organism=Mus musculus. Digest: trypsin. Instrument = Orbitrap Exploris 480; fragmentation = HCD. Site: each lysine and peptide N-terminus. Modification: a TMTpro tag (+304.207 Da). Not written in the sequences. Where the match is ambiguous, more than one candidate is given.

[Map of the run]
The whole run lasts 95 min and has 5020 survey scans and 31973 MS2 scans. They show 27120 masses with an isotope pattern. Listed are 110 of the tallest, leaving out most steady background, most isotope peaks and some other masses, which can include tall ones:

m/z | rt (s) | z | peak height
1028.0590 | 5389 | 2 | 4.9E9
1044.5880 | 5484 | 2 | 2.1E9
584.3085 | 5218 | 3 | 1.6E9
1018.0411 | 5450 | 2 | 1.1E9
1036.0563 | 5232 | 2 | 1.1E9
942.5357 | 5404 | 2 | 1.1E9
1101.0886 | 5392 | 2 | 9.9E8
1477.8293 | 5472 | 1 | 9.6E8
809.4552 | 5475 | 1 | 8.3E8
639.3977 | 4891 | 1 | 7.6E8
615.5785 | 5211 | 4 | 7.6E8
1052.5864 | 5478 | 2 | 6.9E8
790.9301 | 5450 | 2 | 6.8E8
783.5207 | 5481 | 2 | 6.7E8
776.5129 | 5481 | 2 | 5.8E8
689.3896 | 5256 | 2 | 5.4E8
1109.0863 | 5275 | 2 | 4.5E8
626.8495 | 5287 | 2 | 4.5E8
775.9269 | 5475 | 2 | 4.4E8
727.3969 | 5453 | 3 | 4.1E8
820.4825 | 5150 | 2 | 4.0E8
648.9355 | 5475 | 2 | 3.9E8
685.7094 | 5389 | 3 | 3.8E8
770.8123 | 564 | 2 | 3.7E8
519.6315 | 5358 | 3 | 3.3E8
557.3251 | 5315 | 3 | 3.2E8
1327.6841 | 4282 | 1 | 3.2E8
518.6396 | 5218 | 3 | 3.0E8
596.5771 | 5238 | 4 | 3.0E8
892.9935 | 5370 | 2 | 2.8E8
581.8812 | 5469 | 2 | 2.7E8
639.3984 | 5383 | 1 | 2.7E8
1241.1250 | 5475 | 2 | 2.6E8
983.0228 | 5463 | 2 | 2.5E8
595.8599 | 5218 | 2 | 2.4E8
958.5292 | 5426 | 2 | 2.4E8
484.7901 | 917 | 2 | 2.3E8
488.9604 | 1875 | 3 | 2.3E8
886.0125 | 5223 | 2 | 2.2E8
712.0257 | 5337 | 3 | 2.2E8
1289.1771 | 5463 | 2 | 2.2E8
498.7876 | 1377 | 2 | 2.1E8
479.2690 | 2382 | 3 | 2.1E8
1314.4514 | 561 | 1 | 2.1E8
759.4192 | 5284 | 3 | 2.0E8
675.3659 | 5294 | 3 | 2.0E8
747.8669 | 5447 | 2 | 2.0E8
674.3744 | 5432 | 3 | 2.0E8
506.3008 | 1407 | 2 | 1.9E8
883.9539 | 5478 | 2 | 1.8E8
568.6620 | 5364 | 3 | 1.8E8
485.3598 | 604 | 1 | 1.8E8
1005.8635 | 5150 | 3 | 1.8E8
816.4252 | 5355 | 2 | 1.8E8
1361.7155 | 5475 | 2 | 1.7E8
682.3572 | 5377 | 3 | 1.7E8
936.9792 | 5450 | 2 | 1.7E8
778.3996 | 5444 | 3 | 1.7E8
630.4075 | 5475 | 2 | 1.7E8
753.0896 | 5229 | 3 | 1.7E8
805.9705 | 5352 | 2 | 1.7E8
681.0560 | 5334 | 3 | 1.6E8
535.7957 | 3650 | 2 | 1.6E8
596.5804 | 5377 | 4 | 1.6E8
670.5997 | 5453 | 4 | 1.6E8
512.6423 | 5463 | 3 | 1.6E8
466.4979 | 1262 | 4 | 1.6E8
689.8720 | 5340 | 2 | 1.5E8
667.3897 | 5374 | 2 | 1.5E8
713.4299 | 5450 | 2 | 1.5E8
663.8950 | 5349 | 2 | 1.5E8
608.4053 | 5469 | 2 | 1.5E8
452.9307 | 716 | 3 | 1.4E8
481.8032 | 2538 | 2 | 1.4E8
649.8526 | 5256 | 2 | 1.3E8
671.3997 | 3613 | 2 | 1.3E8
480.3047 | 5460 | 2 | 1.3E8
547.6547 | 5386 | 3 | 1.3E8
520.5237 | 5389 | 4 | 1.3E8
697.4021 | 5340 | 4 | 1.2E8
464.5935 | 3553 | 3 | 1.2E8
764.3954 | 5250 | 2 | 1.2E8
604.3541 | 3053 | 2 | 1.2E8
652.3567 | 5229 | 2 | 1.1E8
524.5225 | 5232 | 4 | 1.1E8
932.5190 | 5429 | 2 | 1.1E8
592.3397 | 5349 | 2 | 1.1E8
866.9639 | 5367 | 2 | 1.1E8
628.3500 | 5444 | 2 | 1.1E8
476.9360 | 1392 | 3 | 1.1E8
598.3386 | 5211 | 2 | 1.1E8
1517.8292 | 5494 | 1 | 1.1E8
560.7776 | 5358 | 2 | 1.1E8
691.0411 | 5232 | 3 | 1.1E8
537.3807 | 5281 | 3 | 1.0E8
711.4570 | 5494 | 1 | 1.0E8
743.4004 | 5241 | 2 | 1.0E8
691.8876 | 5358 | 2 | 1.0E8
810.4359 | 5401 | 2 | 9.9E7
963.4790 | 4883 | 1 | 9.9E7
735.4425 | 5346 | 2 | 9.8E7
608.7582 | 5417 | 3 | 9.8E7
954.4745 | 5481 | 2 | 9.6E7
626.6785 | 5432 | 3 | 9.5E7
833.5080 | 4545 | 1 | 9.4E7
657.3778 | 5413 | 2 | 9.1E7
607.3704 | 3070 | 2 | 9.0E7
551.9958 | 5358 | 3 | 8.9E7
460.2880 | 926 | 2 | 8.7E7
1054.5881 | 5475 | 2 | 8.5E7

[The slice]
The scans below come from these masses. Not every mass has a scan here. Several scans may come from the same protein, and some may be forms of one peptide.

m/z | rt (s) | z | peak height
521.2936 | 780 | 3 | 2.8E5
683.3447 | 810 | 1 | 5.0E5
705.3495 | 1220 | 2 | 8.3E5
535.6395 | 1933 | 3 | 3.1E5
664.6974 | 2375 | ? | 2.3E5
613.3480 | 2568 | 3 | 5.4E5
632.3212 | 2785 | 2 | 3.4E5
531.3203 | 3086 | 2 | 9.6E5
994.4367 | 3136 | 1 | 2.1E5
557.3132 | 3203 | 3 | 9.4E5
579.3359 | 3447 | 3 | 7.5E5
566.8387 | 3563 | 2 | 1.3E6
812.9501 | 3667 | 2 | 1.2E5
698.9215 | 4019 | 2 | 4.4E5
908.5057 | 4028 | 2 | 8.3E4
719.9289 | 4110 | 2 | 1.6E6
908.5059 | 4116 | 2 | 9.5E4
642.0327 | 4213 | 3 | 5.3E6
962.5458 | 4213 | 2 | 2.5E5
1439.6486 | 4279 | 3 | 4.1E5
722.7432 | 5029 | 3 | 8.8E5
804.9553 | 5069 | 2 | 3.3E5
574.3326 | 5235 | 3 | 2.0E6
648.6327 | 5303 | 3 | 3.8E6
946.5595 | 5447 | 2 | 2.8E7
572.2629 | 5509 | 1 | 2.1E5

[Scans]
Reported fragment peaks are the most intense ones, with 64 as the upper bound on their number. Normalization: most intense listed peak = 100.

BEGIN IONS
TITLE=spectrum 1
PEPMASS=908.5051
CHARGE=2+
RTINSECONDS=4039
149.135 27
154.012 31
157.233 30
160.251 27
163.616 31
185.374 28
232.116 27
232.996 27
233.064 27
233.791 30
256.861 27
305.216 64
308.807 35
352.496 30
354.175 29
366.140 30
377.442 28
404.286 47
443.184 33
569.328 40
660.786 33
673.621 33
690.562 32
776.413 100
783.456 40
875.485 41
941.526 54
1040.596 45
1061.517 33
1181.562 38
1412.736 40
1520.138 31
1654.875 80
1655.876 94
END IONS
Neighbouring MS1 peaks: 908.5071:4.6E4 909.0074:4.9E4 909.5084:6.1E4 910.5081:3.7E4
Best candidate: VAGEDVGTSSSAK (90%)
Annotated peaks:
783.456 y5
941.526 y7
1040.596 y8
1412.736 y12
404.286 b1
776.413 b5
875.485 b6
305.216 tag ion

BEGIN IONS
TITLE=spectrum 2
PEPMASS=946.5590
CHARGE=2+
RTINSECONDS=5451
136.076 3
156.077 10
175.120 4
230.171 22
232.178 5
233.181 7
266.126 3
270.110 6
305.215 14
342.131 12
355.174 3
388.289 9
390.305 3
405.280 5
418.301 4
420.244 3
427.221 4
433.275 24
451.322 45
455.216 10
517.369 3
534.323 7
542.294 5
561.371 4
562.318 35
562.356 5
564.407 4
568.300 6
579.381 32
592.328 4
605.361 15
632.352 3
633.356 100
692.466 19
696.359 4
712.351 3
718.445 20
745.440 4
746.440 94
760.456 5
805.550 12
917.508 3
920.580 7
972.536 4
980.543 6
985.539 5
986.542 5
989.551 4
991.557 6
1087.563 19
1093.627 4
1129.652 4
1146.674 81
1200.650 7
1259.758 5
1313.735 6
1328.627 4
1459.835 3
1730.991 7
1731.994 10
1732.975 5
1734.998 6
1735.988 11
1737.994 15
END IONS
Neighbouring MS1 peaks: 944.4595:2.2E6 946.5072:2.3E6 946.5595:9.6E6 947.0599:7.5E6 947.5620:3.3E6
Best candidate: QEAIPEDIIQK (99%)
Annotated peaks:
451.322 y1
579.381 y2
692.466 y3
805.550 y4
920.580 y5
1146.674 y7
1259.758 y8
1459.835 y10
433.275 b1
562.318 b2
633.356 b3
746.440 b4
972.536 b6
1087.563 b7
1200.650 b8
1313.735 b9
561.371 y2-H2O
562.356 y2-NH3
1129.652 y7-NH3
405.280 a1
534.323 a2
605.361 a3
718.445 a4
342.131 int(PED)
455.216 int(IPED)
568.300 int(PEDII)
696.359 int(PEDIIQ)
305.215 tag ion

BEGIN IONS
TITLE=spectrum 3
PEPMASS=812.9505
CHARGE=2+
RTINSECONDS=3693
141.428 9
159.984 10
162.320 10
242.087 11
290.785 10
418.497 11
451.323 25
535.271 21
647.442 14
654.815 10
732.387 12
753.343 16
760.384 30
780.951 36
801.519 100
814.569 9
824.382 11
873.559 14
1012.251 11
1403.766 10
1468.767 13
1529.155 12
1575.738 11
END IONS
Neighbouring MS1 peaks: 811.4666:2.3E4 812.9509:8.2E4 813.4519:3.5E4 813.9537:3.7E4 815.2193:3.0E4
Best candidate: DDAM(ox)APGPVK (99%)
Annotated peaks:
451.323 y1
647.442 y3
801.519 y5
535.271 b2
753.343 b4
824.382 b5
760.384 b5-CH4SO
780.951 precursor-CH4SO++

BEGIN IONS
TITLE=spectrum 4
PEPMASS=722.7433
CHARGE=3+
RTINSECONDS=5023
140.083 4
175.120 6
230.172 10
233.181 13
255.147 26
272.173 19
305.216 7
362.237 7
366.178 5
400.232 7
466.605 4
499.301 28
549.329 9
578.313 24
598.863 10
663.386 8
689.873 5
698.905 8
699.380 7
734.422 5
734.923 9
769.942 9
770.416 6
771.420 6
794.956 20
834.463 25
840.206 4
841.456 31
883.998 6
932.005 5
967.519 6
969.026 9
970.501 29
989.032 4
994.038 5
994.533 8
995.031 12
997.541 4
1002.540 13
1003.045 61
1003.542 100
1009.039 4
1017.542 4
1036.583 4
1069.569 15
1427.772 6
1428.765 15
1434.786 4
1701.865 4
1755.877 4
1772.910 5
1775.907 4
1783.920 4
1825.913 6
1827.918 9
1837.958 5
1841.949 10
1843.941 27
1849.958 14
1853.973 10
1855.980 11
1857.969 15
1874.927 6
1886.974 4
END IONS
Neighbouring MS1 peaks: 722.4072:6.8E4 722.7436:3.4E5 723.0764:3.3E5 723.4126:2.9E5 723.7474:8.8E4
Best candidate: GTDSKVEAAAEVQPR (99%)
Annotated peaks:
175.120 y1
272.173 y2
400.232 y3
499.301 y4
699.380 y6
770.416 y7
841.456 y8
970.501 y9
1069.569 y10
794.956 y12++
362.237 b1
578.313 b3
549.329 b5++
598.863 b6++
663.386 b7++
698.905 b8++
734.422 b9++
769.942 b10++
834.463 b11++
883.998 b12++
255.147 y2-NH3
305.216 tag ion

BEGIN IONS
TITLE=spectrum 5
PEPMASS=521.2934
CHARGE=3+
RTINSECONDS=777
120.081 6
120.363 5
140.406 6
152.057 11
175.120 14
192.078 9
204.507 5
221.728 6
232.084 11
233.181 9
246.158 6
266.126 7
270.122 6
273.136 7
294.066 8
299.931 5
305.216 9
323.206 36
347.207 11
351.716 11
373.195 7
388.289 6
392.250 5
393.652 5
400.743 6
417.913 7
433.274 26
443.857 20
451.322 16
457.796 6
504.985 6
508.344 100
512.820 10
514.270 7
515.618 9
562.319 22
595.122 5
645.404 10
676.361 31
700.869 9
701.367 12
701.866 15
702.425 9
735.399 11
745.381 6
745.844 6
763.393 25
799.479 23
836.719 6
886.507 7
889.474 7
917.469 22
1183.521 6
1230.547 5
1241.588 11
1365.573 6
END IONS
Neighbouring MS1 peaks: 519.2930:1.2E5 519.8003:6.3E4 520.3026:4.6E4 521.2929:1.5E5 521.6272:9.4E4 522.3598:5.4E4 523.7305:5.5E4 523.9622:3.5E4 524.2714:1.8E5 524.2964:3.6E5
Best candidate: QENSPGHGK (99%)
Annotated peaks:
451.322 y1
508.344 y2
645.404 y3
323.206 y3++
702.425 y4
351.716 y4++
799.479 y5
886.507 y6
433.274 b1
562.319 b2
676.361 b3
763.393 b4
917.469 b6
745.381 b4-H2O
735.399 a4
889.474 a6
515.618 precursor-NH3+++
305.216 tag ion

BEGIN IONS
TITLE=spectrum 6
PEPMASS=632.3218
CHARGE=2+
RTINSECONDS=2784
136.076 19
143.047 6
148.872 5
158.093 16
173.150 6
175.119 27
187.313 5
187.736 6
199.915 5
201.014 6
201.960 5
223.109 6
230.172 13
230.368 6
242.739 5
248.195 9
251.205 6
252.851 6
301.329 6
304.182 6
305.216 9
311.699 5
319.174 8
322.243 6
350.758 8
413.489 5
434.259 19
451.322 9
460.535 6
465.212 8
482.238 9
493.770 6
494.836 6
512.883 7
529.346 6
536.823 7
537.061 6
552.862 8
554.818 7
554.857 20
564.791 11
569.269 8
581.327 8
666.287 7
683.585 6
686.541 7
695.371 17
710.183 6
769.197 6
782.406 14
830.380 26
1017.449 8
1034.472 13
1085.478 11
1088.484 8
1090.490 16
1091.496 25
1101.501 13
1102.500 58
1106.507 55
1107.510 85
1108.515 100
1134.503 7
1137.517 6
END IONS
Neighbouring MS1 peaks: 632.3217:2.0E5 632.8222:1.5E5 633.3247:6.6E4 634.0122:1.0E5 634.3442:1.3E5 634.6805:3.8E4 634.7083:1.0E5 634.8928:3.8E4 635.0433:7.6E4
Best candidate: EFNSYGSR (99%)
Annotated peaks:
175.119 y1
319.174 y3
482.238 y4
569.269 y5
830.380 y7
434.259 b1
581.327 b2
695.371 b3
782.406 b4
158.093 y1-NH3
465.212 y4-NH3
666.287 y6-NH3
136.076 immonium Y
305.216 tag ion

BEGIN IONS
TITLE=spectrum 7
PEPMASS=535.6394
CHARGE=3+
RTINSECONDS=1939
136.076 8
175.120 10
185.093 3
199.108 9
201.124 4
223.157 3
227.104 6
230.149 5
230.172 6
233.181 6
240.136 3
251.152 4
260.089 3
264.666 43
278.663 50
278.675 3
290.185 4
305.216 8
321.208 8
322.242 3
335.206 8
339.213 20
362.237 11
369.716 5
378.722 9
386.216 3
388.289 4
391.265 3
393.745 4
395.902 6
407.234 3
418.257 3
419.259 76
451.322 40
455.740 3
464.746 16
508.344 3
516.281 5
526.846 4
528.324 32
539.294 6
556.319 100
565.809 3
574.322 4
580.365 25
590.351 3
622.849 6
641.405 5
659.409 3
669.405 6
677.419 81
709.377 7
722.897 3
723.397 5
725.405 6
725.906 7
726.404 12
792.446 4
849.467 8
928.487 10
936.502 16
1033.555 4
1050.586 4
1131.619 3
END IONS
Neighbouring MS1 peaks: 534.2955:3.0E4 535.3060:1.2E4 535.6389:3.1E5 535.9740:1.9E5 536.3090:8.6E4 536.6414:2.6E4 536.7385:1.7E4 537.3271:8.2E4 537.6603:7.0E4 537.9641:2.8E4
Best candidate: NHISGDPEK (99%)
Annotated peaks:
451.322 y1
580.365 y2
677.419 y3
339.213 y3++
792.446 y4
849.467 y5
936.502 y6
419.259 b1
556.319 b2
278.663 b2++
669.405 b3
335.206 b3++
378.722 b4++
407.234 b5++
928.487 b6
464.746 b6++
659.409 y3-H2O
539.294 b2-NH3
369.716 b4-H2O++
455.740 b6-H2O++
391.265 a1
528.324 a2
641.405 a3
199.108 int(PE-CO)
201.124 int(IS)
223.157 int(HI-CO)
227.104 int(PE)
251.152 int(HI)
260.089 int(SGD)
305.216 tag ion

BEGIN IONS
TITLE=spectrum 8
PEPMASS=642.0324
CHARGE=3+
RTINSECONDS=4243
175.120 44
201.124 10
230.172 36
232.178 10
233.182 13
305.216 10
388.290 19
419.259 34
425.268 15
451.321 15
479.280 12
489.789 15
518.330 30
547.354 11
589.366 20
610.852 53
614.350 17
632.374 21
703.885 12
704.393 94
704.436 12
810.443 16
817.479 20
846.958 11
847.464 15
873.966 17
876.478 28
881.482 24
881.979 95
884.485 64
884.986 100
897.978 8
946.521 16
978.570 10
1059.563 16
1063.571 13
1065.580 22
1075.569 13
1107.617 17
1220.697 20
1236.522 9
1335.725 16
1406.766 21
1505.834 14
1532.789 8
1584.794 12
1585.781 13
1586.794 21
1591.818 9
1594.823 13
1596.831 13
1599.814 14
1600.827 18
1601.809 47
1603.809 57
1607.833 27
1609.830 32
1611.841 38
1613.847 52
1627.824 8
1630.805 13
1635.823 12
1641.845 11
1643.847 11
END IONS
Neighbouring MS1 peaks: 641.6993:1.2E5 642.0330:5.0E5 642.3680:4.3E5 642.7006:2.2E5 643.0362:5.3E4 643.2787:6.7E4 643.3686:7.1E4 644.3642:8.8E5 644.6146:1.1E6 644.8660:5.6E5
Best candidate: NVADLEEQNKR (99%)
Annotated peaks:
175.120 y1
425.268 y4++
978.570 y5
489.789 y5++
1107.617 y6
1220.697 y7
610.852 y7++
1335.725 y8
1406.766 y9
703.885 y9++
1505.834 y10
419.259 b1
518.330 b2
589.366 b3
704.393 b4
817.479 b5
946.521 b6
1075.569 b7
704.436 y3-NH3
305.216 tag ion

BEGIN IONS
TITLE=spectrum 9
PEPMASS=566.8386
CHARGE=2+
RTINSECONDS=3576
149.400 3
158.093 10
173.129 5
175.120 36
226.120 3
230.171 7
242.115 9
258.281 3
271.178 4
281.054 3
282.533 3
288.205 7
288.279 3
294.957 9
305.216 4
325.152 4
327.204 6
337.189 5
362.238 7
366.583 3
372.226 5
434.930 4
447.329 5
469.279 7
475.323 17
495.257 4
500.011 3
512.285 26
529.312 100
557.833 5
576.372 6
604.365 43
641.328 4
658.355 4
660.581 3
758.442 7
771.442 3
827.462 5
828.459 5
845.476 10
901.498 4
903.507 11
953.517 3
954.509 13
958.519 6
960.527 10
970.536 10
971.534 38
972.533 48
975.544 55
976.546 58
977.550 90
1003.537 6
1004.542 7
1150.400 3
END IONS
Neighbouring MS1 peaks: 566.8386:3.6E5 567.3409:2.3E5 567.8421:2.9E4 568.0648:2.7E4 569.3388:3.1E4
Best candidate: GIEPGSLR (99%)
Annotated peaks:
175.120 y1
288.205 y2
529.312 y5
658.355 y6
771.442 y7
362.238 b1
475.323 b2
604.365 b3
758.442 b5
845.476 b6
158.093 y1-NH3
271.178 y2-NH3
512.285 y5-NH3
641.328 y6-NH3
827.462 b6-H2O
447.329 a2
576.372 a3
557.833 precursor-H2O++
242.115 int(PGS)
305.216 tag ion
828.459 b6-H2O M+1

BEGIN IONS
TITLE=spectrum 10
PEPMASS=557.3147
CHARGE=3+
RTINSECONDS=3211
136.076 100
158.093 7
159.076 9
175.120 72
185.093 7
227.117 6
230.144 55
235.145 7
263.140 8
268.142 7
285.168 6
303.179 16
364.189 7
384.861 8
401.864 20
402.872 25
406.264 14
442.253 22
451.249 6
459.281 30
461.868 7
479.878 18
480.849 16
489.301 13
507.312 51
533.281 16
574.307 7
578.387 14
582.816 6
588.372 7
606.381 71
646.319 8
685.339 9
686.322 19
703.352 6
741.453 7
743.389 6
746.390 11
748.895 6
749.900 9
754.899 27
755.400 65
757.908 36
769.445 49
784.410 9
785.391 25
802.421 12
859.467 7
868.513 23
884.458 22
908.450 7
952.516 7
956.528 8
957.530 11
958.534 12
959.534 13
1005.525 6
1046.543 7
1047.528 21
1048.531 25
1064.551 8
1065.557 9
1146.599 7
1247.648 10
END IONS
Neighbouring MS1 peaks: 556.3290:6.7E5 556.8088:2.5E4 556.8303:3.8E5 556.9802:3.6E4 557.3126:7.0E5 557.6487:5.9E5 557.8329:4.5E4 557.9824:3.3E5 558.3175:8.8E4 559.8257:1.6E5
Best candidate: TTVYVVEDQRR (99%)
Annotated peaks:
175.120 y1
459.281 y3
230.144 y3++
574.307 y4
703.352 y5
802.421 y6
451.249 y7++
1064.551 y8
406.264 b1
507.312 b2
606.381 b3
769.445 b4
868.513 b5
158.093 y1-NH3
442.253 y3-NH3
685.339 y5-H2O
686.322 y5-NH3
784.410 y6-H2O
785.391 y6-NH3
884.458 y7-NH3
1046.543 y8-H2O
1047.528 y8-NH3
1146.599 y9-NH3
1247.648 y10-NH3
489.301 b2-H2O
588.372 b3-H2O
578.387 a3
741.453 a4
235.145 int(VY-CO)
263.140 int(VY)
285.168 int(QR)
364.189 int(TVY)
136.076 immonium Y
1048.531 y8-NH3 M+1
1065.557 y8 M+1

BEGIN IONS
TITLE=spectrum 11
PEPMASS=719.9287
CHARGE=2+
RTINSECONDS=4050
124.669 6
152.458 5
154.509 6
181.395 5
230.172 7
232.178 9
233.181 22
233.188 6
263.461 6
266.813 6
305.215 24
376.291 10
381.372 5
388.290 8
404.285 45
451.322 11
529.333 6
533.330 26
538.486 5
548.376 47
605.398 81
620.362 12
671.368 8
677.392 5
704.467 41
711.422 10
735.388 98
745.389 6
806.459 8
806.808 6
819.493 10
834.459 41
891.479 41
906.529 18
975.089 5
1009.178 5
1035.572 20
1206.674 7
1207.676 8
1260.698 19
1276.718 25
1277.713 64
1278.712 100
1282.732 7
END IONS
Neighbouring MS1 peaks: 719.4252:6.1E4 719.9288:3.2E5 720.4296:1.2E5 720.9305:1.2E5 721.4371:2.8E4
Best candidate: VESDVGPK (99%)
Annotated peaks:
451.322 y1
548.376 y2
605.398 y3
704.467 y4
819.493 y5
906.529 y6
1035.572 y7
404.285 b1
533.330 b2
620.362 b3
735.388 b4
834.459 b5
891.479 b6
376.291 a1
806.459 a5
305.215 tag ion

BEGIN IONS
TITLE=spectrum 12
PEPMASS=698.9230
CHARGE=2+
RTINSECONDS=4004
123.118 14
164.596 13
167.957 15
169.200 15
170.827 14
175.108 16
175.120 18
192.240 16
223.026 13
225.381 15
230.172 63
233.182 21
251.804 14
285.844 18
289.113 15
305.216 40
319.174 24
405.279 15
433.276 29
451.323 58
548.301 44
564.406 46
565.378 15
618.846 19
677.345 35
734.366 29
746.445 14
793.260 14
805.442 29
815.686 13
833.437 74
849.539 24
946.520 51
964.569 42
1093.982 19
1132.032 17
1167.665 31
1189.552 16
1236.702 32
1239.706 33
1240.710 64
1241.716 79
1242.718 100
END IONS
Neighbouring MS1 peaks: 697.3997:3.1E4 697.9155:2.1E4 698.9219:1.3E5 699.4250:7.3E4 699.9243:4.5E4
Best candidate: QDEGVLK (99%)
Annotated peaks:
451.323 y1
564.406 y2
849.539 y5
964.569 y6
433.276 b1
548.301 b2
677.345 b3
734.366 b4
833.437 b5
946.520 b6
405.279 a1
805.442 a5
305.216 tag ion

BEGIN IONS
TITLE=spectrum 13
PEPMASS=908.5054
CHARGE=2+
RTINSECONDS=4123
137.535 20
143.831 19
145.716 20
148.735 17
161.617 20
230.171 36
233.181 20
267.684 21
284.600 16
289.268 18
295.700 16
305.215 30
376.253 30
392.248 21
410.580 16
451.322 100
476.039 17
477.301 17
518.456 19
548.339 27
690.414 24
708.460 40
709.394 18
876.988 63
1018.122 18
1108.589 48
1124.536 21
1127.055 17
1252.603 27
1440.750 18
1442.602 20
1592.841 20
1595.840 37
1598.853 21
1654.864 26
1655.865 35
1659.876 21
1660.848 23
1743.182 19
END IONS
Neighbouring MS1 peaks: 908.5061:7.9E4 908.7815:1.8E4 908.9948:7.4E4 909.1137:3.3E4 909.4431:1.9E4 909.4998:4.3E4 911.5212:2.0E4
Best candidate: ATAAAESSDGSIK (99%)
Annotated peaks:
451.322 y1
708.460 y4
1440.750 y12
376.253 b1
477.301 b2
548.339 b3
690.414 b5
1252.603 b11
1108.589 y8-H2O
305.215 tag ion

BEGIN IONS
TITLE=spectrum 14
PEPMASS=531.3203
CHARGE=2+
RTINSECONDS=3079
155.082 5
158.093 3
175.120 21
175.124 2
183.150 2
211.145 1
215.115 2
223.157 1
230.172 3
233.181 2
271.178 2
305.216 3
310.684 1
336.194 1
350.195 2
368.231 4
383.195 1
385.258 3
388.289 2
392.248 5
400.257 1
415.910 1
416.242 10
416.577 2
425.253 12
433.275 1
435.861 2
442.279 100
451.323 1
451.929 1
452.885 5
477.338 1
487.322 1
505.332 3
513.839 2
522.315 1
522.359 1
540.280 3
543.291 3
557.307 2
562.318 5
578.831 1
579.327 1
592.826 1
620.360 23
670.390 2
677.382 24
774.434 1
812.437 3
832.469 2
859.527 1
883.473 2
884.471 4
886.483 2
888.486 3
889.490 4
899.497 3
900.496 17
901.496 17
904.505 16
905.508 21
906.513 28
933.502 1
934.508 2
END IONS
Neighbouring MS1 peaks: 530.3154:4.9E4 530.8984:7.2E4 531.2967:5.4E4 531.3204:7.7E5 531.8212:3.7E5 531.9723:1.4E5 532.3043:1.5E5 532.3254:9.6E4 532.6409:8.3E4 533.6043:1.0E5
Best candidate: SIDGPIR (99%)
Annotated peaks:
175.120 y1
385.258 y3
442.279 y4
557.307 y5
670.390 y6
392.248 b1
505.332 b2
620.360 b3
677.382 b4
774.434 b5
158.093 y1-NH3
271.178 y2-NH3
368.231 y3-NH3
425.253 y4-NH3
540.280 y5-NH3
487.322 b2-H2O
477.338 a2
522.315 precursor-H2O++
155.082 int(GP)
183.150 int(PI-CO)
211.145 int(PI)
383.195 int(IDGP)
305.216 tag ion

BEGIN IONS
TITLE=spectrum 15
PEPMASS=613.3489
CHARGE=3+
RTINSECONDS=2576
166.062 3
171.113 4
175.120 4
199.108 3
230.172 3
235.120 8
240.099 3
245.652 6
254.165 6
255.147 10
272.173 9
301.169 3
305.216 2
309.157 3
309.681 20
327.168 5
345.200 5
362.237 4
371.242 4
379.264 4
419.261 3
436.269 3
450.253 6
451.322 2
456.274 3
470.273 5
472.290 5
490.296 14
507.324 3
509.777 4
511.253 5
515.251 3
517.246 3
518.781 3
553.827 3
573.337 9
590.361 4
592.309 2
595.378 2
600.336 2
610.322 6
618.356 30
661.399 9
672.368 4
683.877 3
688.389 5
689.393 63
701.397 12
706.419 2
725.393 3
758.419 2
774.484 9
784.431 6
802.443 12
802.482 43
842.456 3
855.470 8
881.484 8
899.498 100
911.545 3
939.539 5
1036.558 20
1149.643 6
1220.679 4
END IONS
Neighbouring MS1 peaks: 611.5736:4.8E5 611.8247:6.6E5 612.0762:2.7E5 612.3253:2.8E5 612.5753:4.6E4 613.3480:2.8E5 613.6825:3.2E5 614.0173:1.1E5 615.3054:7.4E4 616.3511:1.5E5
Best candidate: GQQALHPTQTTVPR (99%)
Annotated peaks:
175.120 y1
272.173 y2
371.242 y3
472.290 y4
573.337 y5
701.397 y6
802.443 y7
899.498 y8
450.253 y8++
1036.558 y9
518.781 y9++
1149.643 y10
1220.679 y11
362.237 b1
490.296 b2
618.356 b3
689.393 b4
802.482 b5
939.539 b6
470.273 b6++
683.877 b10++
255.147 y2-NH3
784.431 y7-H2O
881.484 y8-H2O
509.777 y9-H2O++
672.368 b4-NH3
725.393 b11-H2O++
590.361 a3
661.399 a4
774.484 a5
911.545 a6
171.113 int(PT-CO)
199.108 int(PT)
235.120 int(HP)
309.157 int(PTQ-H2O)
327.168 int(PTQ)
305.216 tag ion

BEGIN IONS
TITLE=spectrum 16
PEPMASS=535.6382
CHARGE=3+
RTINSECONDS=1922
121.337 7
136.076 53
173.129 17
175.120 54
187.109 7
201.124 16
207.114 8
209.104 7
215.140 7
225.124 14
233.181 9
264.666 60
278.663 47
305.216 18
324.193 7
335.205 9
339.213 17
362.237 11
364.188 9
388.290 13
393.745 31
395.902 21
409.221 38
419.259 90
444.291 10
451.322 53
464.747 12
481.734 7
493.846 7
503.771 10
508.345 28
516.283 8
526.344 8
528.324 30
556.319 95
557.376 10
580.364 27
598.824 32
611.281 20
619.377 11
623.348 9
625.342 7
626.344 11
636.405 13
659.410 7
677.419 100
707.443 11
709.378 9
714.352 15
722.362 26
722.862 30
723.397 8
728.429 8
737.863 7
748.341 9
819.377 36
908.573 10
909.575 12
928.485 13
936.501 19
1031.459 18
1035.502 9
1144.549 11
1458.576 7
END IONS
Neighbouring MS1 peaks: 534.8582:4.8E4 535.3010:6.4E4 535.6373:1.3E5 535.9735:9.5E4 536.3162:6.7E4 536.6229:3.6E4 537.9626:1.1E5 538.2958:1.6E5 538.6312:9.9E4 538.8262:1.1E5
The same precursor as scan 7 and at about the same time. Shared peaks include scan 7's b3++, b6, b6++, y1, y2, y3, y3++ and y6.
Best candidate: NHISGDPEK (99%)
Annotated peaks:
451.322 y1
580.364 y2
677.419 y3
339.213 y3++
936.501 y6
419.259 b1
556.319 b2
278.663 b2++
335.205 b3++
928.485 b6
464.747 b6++
659.410 y3-H2O
528.324 a2
305.216 tag ion

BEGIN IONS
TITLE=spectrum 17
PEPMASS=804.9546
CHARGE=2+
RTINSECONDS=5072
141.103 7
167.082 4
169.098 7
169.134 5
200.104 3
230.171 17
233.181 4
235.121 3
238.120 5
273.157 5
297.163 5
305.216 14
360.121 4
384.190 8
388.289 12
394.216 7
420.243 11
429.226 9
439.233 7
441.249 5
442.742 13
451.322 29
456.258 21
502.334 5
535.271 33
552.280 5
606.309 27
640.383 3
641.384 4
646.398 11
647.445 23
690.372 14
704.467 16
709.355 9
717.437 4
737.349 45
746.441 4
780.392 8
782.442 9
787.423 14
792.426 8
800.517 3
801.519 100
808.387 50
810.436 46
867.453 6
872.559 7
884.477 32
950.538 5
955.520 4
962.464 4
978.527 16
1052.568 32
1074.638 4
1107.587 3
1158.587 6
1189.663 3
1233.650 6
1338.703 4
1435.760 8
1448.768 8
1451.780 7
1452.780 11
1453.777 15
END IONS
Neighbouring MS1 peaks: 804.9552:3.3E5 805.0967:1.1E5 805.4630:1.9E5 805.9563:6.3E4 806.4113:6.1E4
Relative to scan 3, this peptide measures about 15.99 Da lighter. The peaks in common include scan 3's b2, y1, y3 and y5. Moved by the same mass: that scan's b4 to 737.349, b5 to 808.387.
Best candidate: DDAMAPGPVK (99%)
Annotated peaks:
451.322 y1
647.445 y3
704.467 y4
801.519 y5
872.559 y6
1074.638 y8
1189.663 y9
420.243 b1
535.271 b2
606.309 b3
737.349 b4
808.387 b5
962.464 b7
1158.587 b9
709.355 a4
780.392 a5
141.103 int(AP-CO)
169.098 int(AP)
305.216 tag ion

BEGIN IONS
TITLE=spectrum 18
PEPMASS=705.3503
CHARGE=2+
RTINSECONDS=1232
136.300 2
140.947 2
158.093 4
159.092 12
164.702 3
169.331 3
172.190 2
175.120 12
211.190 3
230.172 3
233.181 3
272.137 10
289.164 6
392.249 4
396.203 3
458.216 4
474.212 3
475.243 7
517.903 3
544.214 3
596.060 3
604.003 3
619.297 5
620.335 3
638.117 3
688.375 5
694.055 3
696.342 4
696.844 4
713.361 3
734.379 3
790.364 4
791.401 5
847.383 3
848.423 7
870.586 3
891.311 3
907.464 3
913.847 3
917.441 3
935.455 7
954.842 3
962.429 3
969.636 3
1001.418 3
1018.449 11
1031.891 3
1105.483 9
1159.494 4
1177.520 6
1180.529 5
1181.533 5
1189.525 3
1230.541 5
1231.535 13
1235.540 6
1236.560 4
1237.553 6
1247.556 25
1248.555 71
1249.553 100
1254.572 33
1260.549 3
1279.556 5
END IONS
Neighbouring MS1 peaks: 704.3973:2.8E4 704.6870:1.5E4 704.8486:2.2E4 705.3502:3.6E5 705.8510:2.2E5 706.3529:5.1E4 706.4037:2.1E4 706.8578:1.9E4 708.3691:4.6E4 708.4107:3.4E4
Best candidate: SGGGGGGGGSWGGR (99%)
Annotated peaks:
175.120 y1
289.164 y3
475.243 y4
619.297 y6
790.364 y9
847.383 y10
1018.449 y13
392.249 b1
620.335 b5
734.379 b7
791.401 b8
848.423 b9
935.455 b10
158.093 y1-NH3
272.137 y3-NH3
458.216 y4-NH3
1001.418 y13-NH3
917.441 b10-H2O
907.464 a10
696.342 precursor-H2O++
159.092 immonium W
696.844 precursor-H2O++ M+1

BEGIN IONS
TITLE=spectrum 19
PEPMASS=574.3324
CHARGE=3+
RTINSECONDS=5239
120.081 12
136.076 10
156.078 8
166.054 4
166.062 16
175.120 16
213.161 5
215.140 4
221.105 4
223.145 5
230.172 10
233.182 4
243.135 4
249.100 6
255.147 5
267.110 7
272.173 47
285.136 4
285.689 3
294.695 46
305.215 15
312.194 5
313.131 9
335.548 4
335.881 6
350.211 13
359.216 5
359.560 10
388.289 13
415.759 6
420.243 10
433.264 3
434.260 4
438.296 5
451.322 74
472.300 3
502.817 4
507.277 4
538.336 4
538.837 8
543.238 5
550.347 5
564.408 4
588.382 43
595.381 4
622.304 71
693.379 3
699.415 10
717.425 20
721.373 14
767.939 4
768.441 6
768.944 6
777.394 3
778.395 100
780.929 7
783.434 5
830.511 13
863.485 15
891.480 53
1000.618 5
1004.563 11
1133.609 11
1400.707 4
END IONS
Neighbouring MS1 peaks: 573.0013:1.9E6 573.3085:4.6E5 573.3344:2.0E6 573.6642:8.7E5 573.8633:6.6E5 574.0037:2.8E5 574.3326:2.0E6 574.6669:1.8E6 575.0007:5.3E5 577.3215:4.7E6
Best candidate: DSDVGLLEHK (99%)
Annotated peaks:
451.322 y1
588.382 y2
294.695 y2++
717.425 y3
359.216 y3++
830.511 y4
415.759 y4++
472.300 y5++
1000.618 y6
550.347 y7++
420.243 b1
507.277 b2
622.304 b3
721.373 b4
778.395 b5
891.480 b6
1004.563 b7
1133.609 b8
699.415 y3-H2O
350.211 y3-H2O++
693.379 a4
863.485 a6
215.140 int(LE-CO)
243.135 int(LE)
249.100 int(EH-H2O)
267.110 int(EH)
305.215 tag ion

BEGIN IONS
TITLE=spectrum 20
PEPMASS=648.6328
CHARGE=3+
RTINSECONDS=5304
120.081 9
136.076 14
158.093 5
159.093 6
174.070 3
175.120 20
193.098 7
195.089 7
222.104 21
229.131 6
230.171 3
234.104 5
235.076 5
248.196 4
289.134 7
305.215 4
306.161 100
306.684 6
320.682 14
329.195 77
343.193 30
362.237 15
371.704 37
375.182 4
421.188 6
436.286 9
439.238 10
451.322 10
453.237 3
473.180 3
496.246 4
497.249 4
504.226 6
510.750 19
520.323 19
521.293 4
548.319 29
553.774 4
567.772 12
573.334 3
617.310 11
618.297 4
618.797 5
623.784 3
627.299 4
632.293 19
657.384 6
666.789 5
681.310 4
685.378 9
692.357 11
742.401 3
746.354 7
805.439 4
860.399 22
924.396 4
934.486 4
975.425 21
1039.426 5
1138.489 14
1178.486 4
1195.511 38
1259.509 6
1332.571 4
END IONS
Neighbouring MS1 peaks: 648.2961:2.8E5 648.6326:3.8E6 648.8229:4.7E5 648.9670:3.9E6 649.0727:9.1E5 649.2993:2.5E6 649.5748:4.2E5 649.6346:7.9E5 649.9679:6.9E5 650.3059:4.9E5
Best candidate: GWHGYDNELM(ox)DMR (99%)
Annotated peaks:
175.120 y1
306.161 y2
421.188 y3
681.310 y5
924.396 y7
1039.426 y8
1259.509 y10
362.237 b1
548.319 b2
685.378 b3
343.193 b3++
742.401 b4
371.704 b4++
453.237 b5++
510.750 b6++
567.772 b7++
632.293 b8++
158.093 y1-NH3
289.134 y2-NH3
504.226 y4-CH4SO
617.310 y5-CH4SO
746.354 y6-CH4SO
860.399 y7-CH4SO
975.425 y8-CH4SO
1138.489 y9-CH4SO
1195.511 y10-CH4SO
1332.571 y11-CH4SO
623.784 b8-NH3++
520.323 a2
657.384 a3
627.299 precursor-CH4SO+++
195.089 int(HG)
473.180 int(HGYD)
136.076 immonium Y
159.093 immonium W
305.215 tag ion

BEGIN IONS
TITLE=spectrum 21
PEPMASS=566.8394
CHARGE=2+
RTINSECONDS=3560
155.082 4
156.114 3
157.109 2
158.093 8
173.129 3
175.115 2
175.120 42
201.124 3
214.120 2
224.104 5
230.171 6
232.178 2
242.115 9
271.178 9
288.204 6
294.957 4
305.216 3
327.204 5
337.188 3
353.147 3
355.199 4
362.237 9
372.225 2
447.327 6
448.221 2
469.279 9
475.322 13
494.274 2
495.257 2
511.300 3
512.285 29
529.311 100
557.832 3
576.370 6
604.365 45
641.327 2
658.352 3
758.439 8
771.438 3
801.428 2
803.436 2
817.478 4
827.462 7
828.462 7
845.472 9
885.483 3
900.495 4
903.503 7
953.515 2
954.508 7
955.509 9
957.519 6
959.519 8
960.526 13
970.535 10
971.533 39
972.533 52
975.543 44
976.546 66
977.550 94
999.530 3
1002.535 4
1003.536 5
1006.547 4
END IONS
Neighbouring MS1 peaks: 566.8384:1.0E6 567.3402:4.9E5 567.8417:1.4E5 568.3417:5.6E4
The same precursor as scan 9 and at about the same time. The peaks in common include scan 9's b3, b5, b6, y1, y2, y5, y6 and y7.
Best candidate: GIEPGSLR (99%)
Annotated peaks:
175.120 y1
288.204 y2
529.311 y5
658.352 y6
771.438 y7
362.237 b1
475.322 b2
604.365 b3
758.439 b5
845.472 b6
157.109 y1-H2O
158.093 y1-NH3
271.178 y2-NH3
511.300 y5-H2O
512.285 y5-NH3
641.327 y6-NH3
827.462 b6-H2O
447.327 a2
576.370 a3
817.478 a6
557.832 precursor-H2O++
224.104 int(PGS-H2O)
242.115 int(PGS)
355.199 int(PGSL)
305.216 tag ion
828.462 b6-H2O M+1

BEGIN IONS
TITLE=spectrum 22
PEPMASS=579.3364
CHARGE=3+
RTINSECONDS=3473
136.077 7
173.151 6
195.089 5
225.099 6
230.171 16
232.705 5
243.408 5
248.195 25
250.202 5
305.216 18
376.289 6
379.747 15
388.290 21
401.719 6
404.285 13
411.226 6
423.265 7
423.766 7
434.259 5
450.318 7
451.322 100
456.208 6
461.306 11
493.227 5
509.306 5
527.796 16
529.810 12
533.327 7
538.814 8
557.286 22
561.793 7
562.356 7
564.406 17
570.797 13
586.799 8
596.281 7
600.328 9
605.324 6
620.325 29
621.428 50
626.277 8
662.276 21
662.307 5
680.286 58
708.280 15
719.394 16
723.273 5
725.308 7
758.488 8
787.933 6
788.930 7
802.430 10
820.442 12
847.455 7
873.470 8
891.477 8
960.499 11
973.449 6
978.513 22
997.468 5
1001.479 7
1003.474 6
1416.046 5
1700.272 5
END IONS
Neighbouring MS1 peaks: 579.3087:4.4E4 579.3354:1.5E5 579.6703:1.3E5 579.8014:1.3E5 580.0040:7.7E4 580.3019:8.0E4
Best candidate: EGEVTASHGLK (99%)
Annotated peaks:
451.322 y1
564.406 y2
621.428 y3
758.488 y4
379.747 y4++
423.265 y5++
509.306 y7++
434.259 b1
620.325 b3
719.394 b4
820.442 b5
891.477 b6
978.513 b7
586.799 b9++
802.430 b5-H2O
873.470 b6-H2O
960.499 b7-H2O
195.089 int(HG)
225.099 int(SH)
305.216 tag ion
423.766 y5++ M+1

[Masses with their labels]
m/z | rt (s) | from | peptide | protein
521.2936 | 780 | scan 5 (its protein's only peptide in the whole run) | QENSPGHGK | Amotl1 (rests on one peptide)
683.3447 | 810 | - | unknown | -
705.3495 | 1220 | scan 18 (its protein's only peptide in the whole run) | SGGGGGGGGSWGGR | Hnrnpa0 (rests on one peptide)
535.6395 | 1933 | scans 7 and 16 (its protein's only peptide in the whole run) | NHISGDPEK | Arhgap32 (rests on one peptide)
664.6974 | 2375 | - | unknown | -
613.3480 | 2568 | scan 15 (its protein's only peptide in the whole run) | GQQALHPTQTTVPR | Prr36 (rests on one peptide)
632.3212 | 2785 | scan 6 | EFNSYGSR | Aco1
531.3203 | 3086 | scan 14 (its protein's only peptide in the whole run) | SIDGPIR | Gspt2 (rests on one peptide)
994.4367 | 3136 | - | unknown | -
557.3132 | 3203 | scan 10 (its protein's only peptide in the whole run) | TTVYVVEDQRR | Cystm1 (rests on one peptide)
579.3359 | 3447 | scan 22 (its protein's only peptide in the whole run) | EGEVTASHGLK | Fry (rests on one peptide)
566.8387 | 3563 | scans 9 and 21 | GIEPGSLR | a variant or close relative of Pbrm1
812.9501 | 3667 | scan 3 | DDAM(ox)APGPVK | Diaph1
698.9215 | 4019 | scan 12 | QDEGVLK | Fkbp4
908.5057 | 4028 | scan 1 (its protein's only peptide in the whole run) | VAGEDVGTSSSAK | Kmt2a (rests on one peptide)
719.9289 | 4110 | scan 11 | VESDVGPK | Hspg2
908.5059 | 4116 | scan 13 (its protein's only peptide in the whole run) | ATAAAESSDGSIK | Kalrn (rests on one peptide)
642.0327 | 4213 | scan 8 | NVADLEEQNKR | Mtcl3
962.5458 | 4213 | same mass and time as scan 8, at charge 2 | NVADLEEQNKR | Mtcl3
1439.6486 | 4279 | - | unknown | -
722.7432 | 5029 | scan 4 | GTDSKVEAAAEVQPR | Cep170
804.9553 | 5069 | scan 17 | DDAMAPGPVK | Diaph1
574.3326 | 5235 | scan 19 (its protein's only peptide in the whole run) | DSDVGLLEHK | Arl13b (rests on one peptide)
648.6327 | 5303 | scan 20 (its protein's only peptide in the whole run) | GWHGYDNELM(ox)DMR | Enpp6 (rests on one peptide)
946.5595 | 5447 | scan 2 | QEAIPEDIIQK | Ide
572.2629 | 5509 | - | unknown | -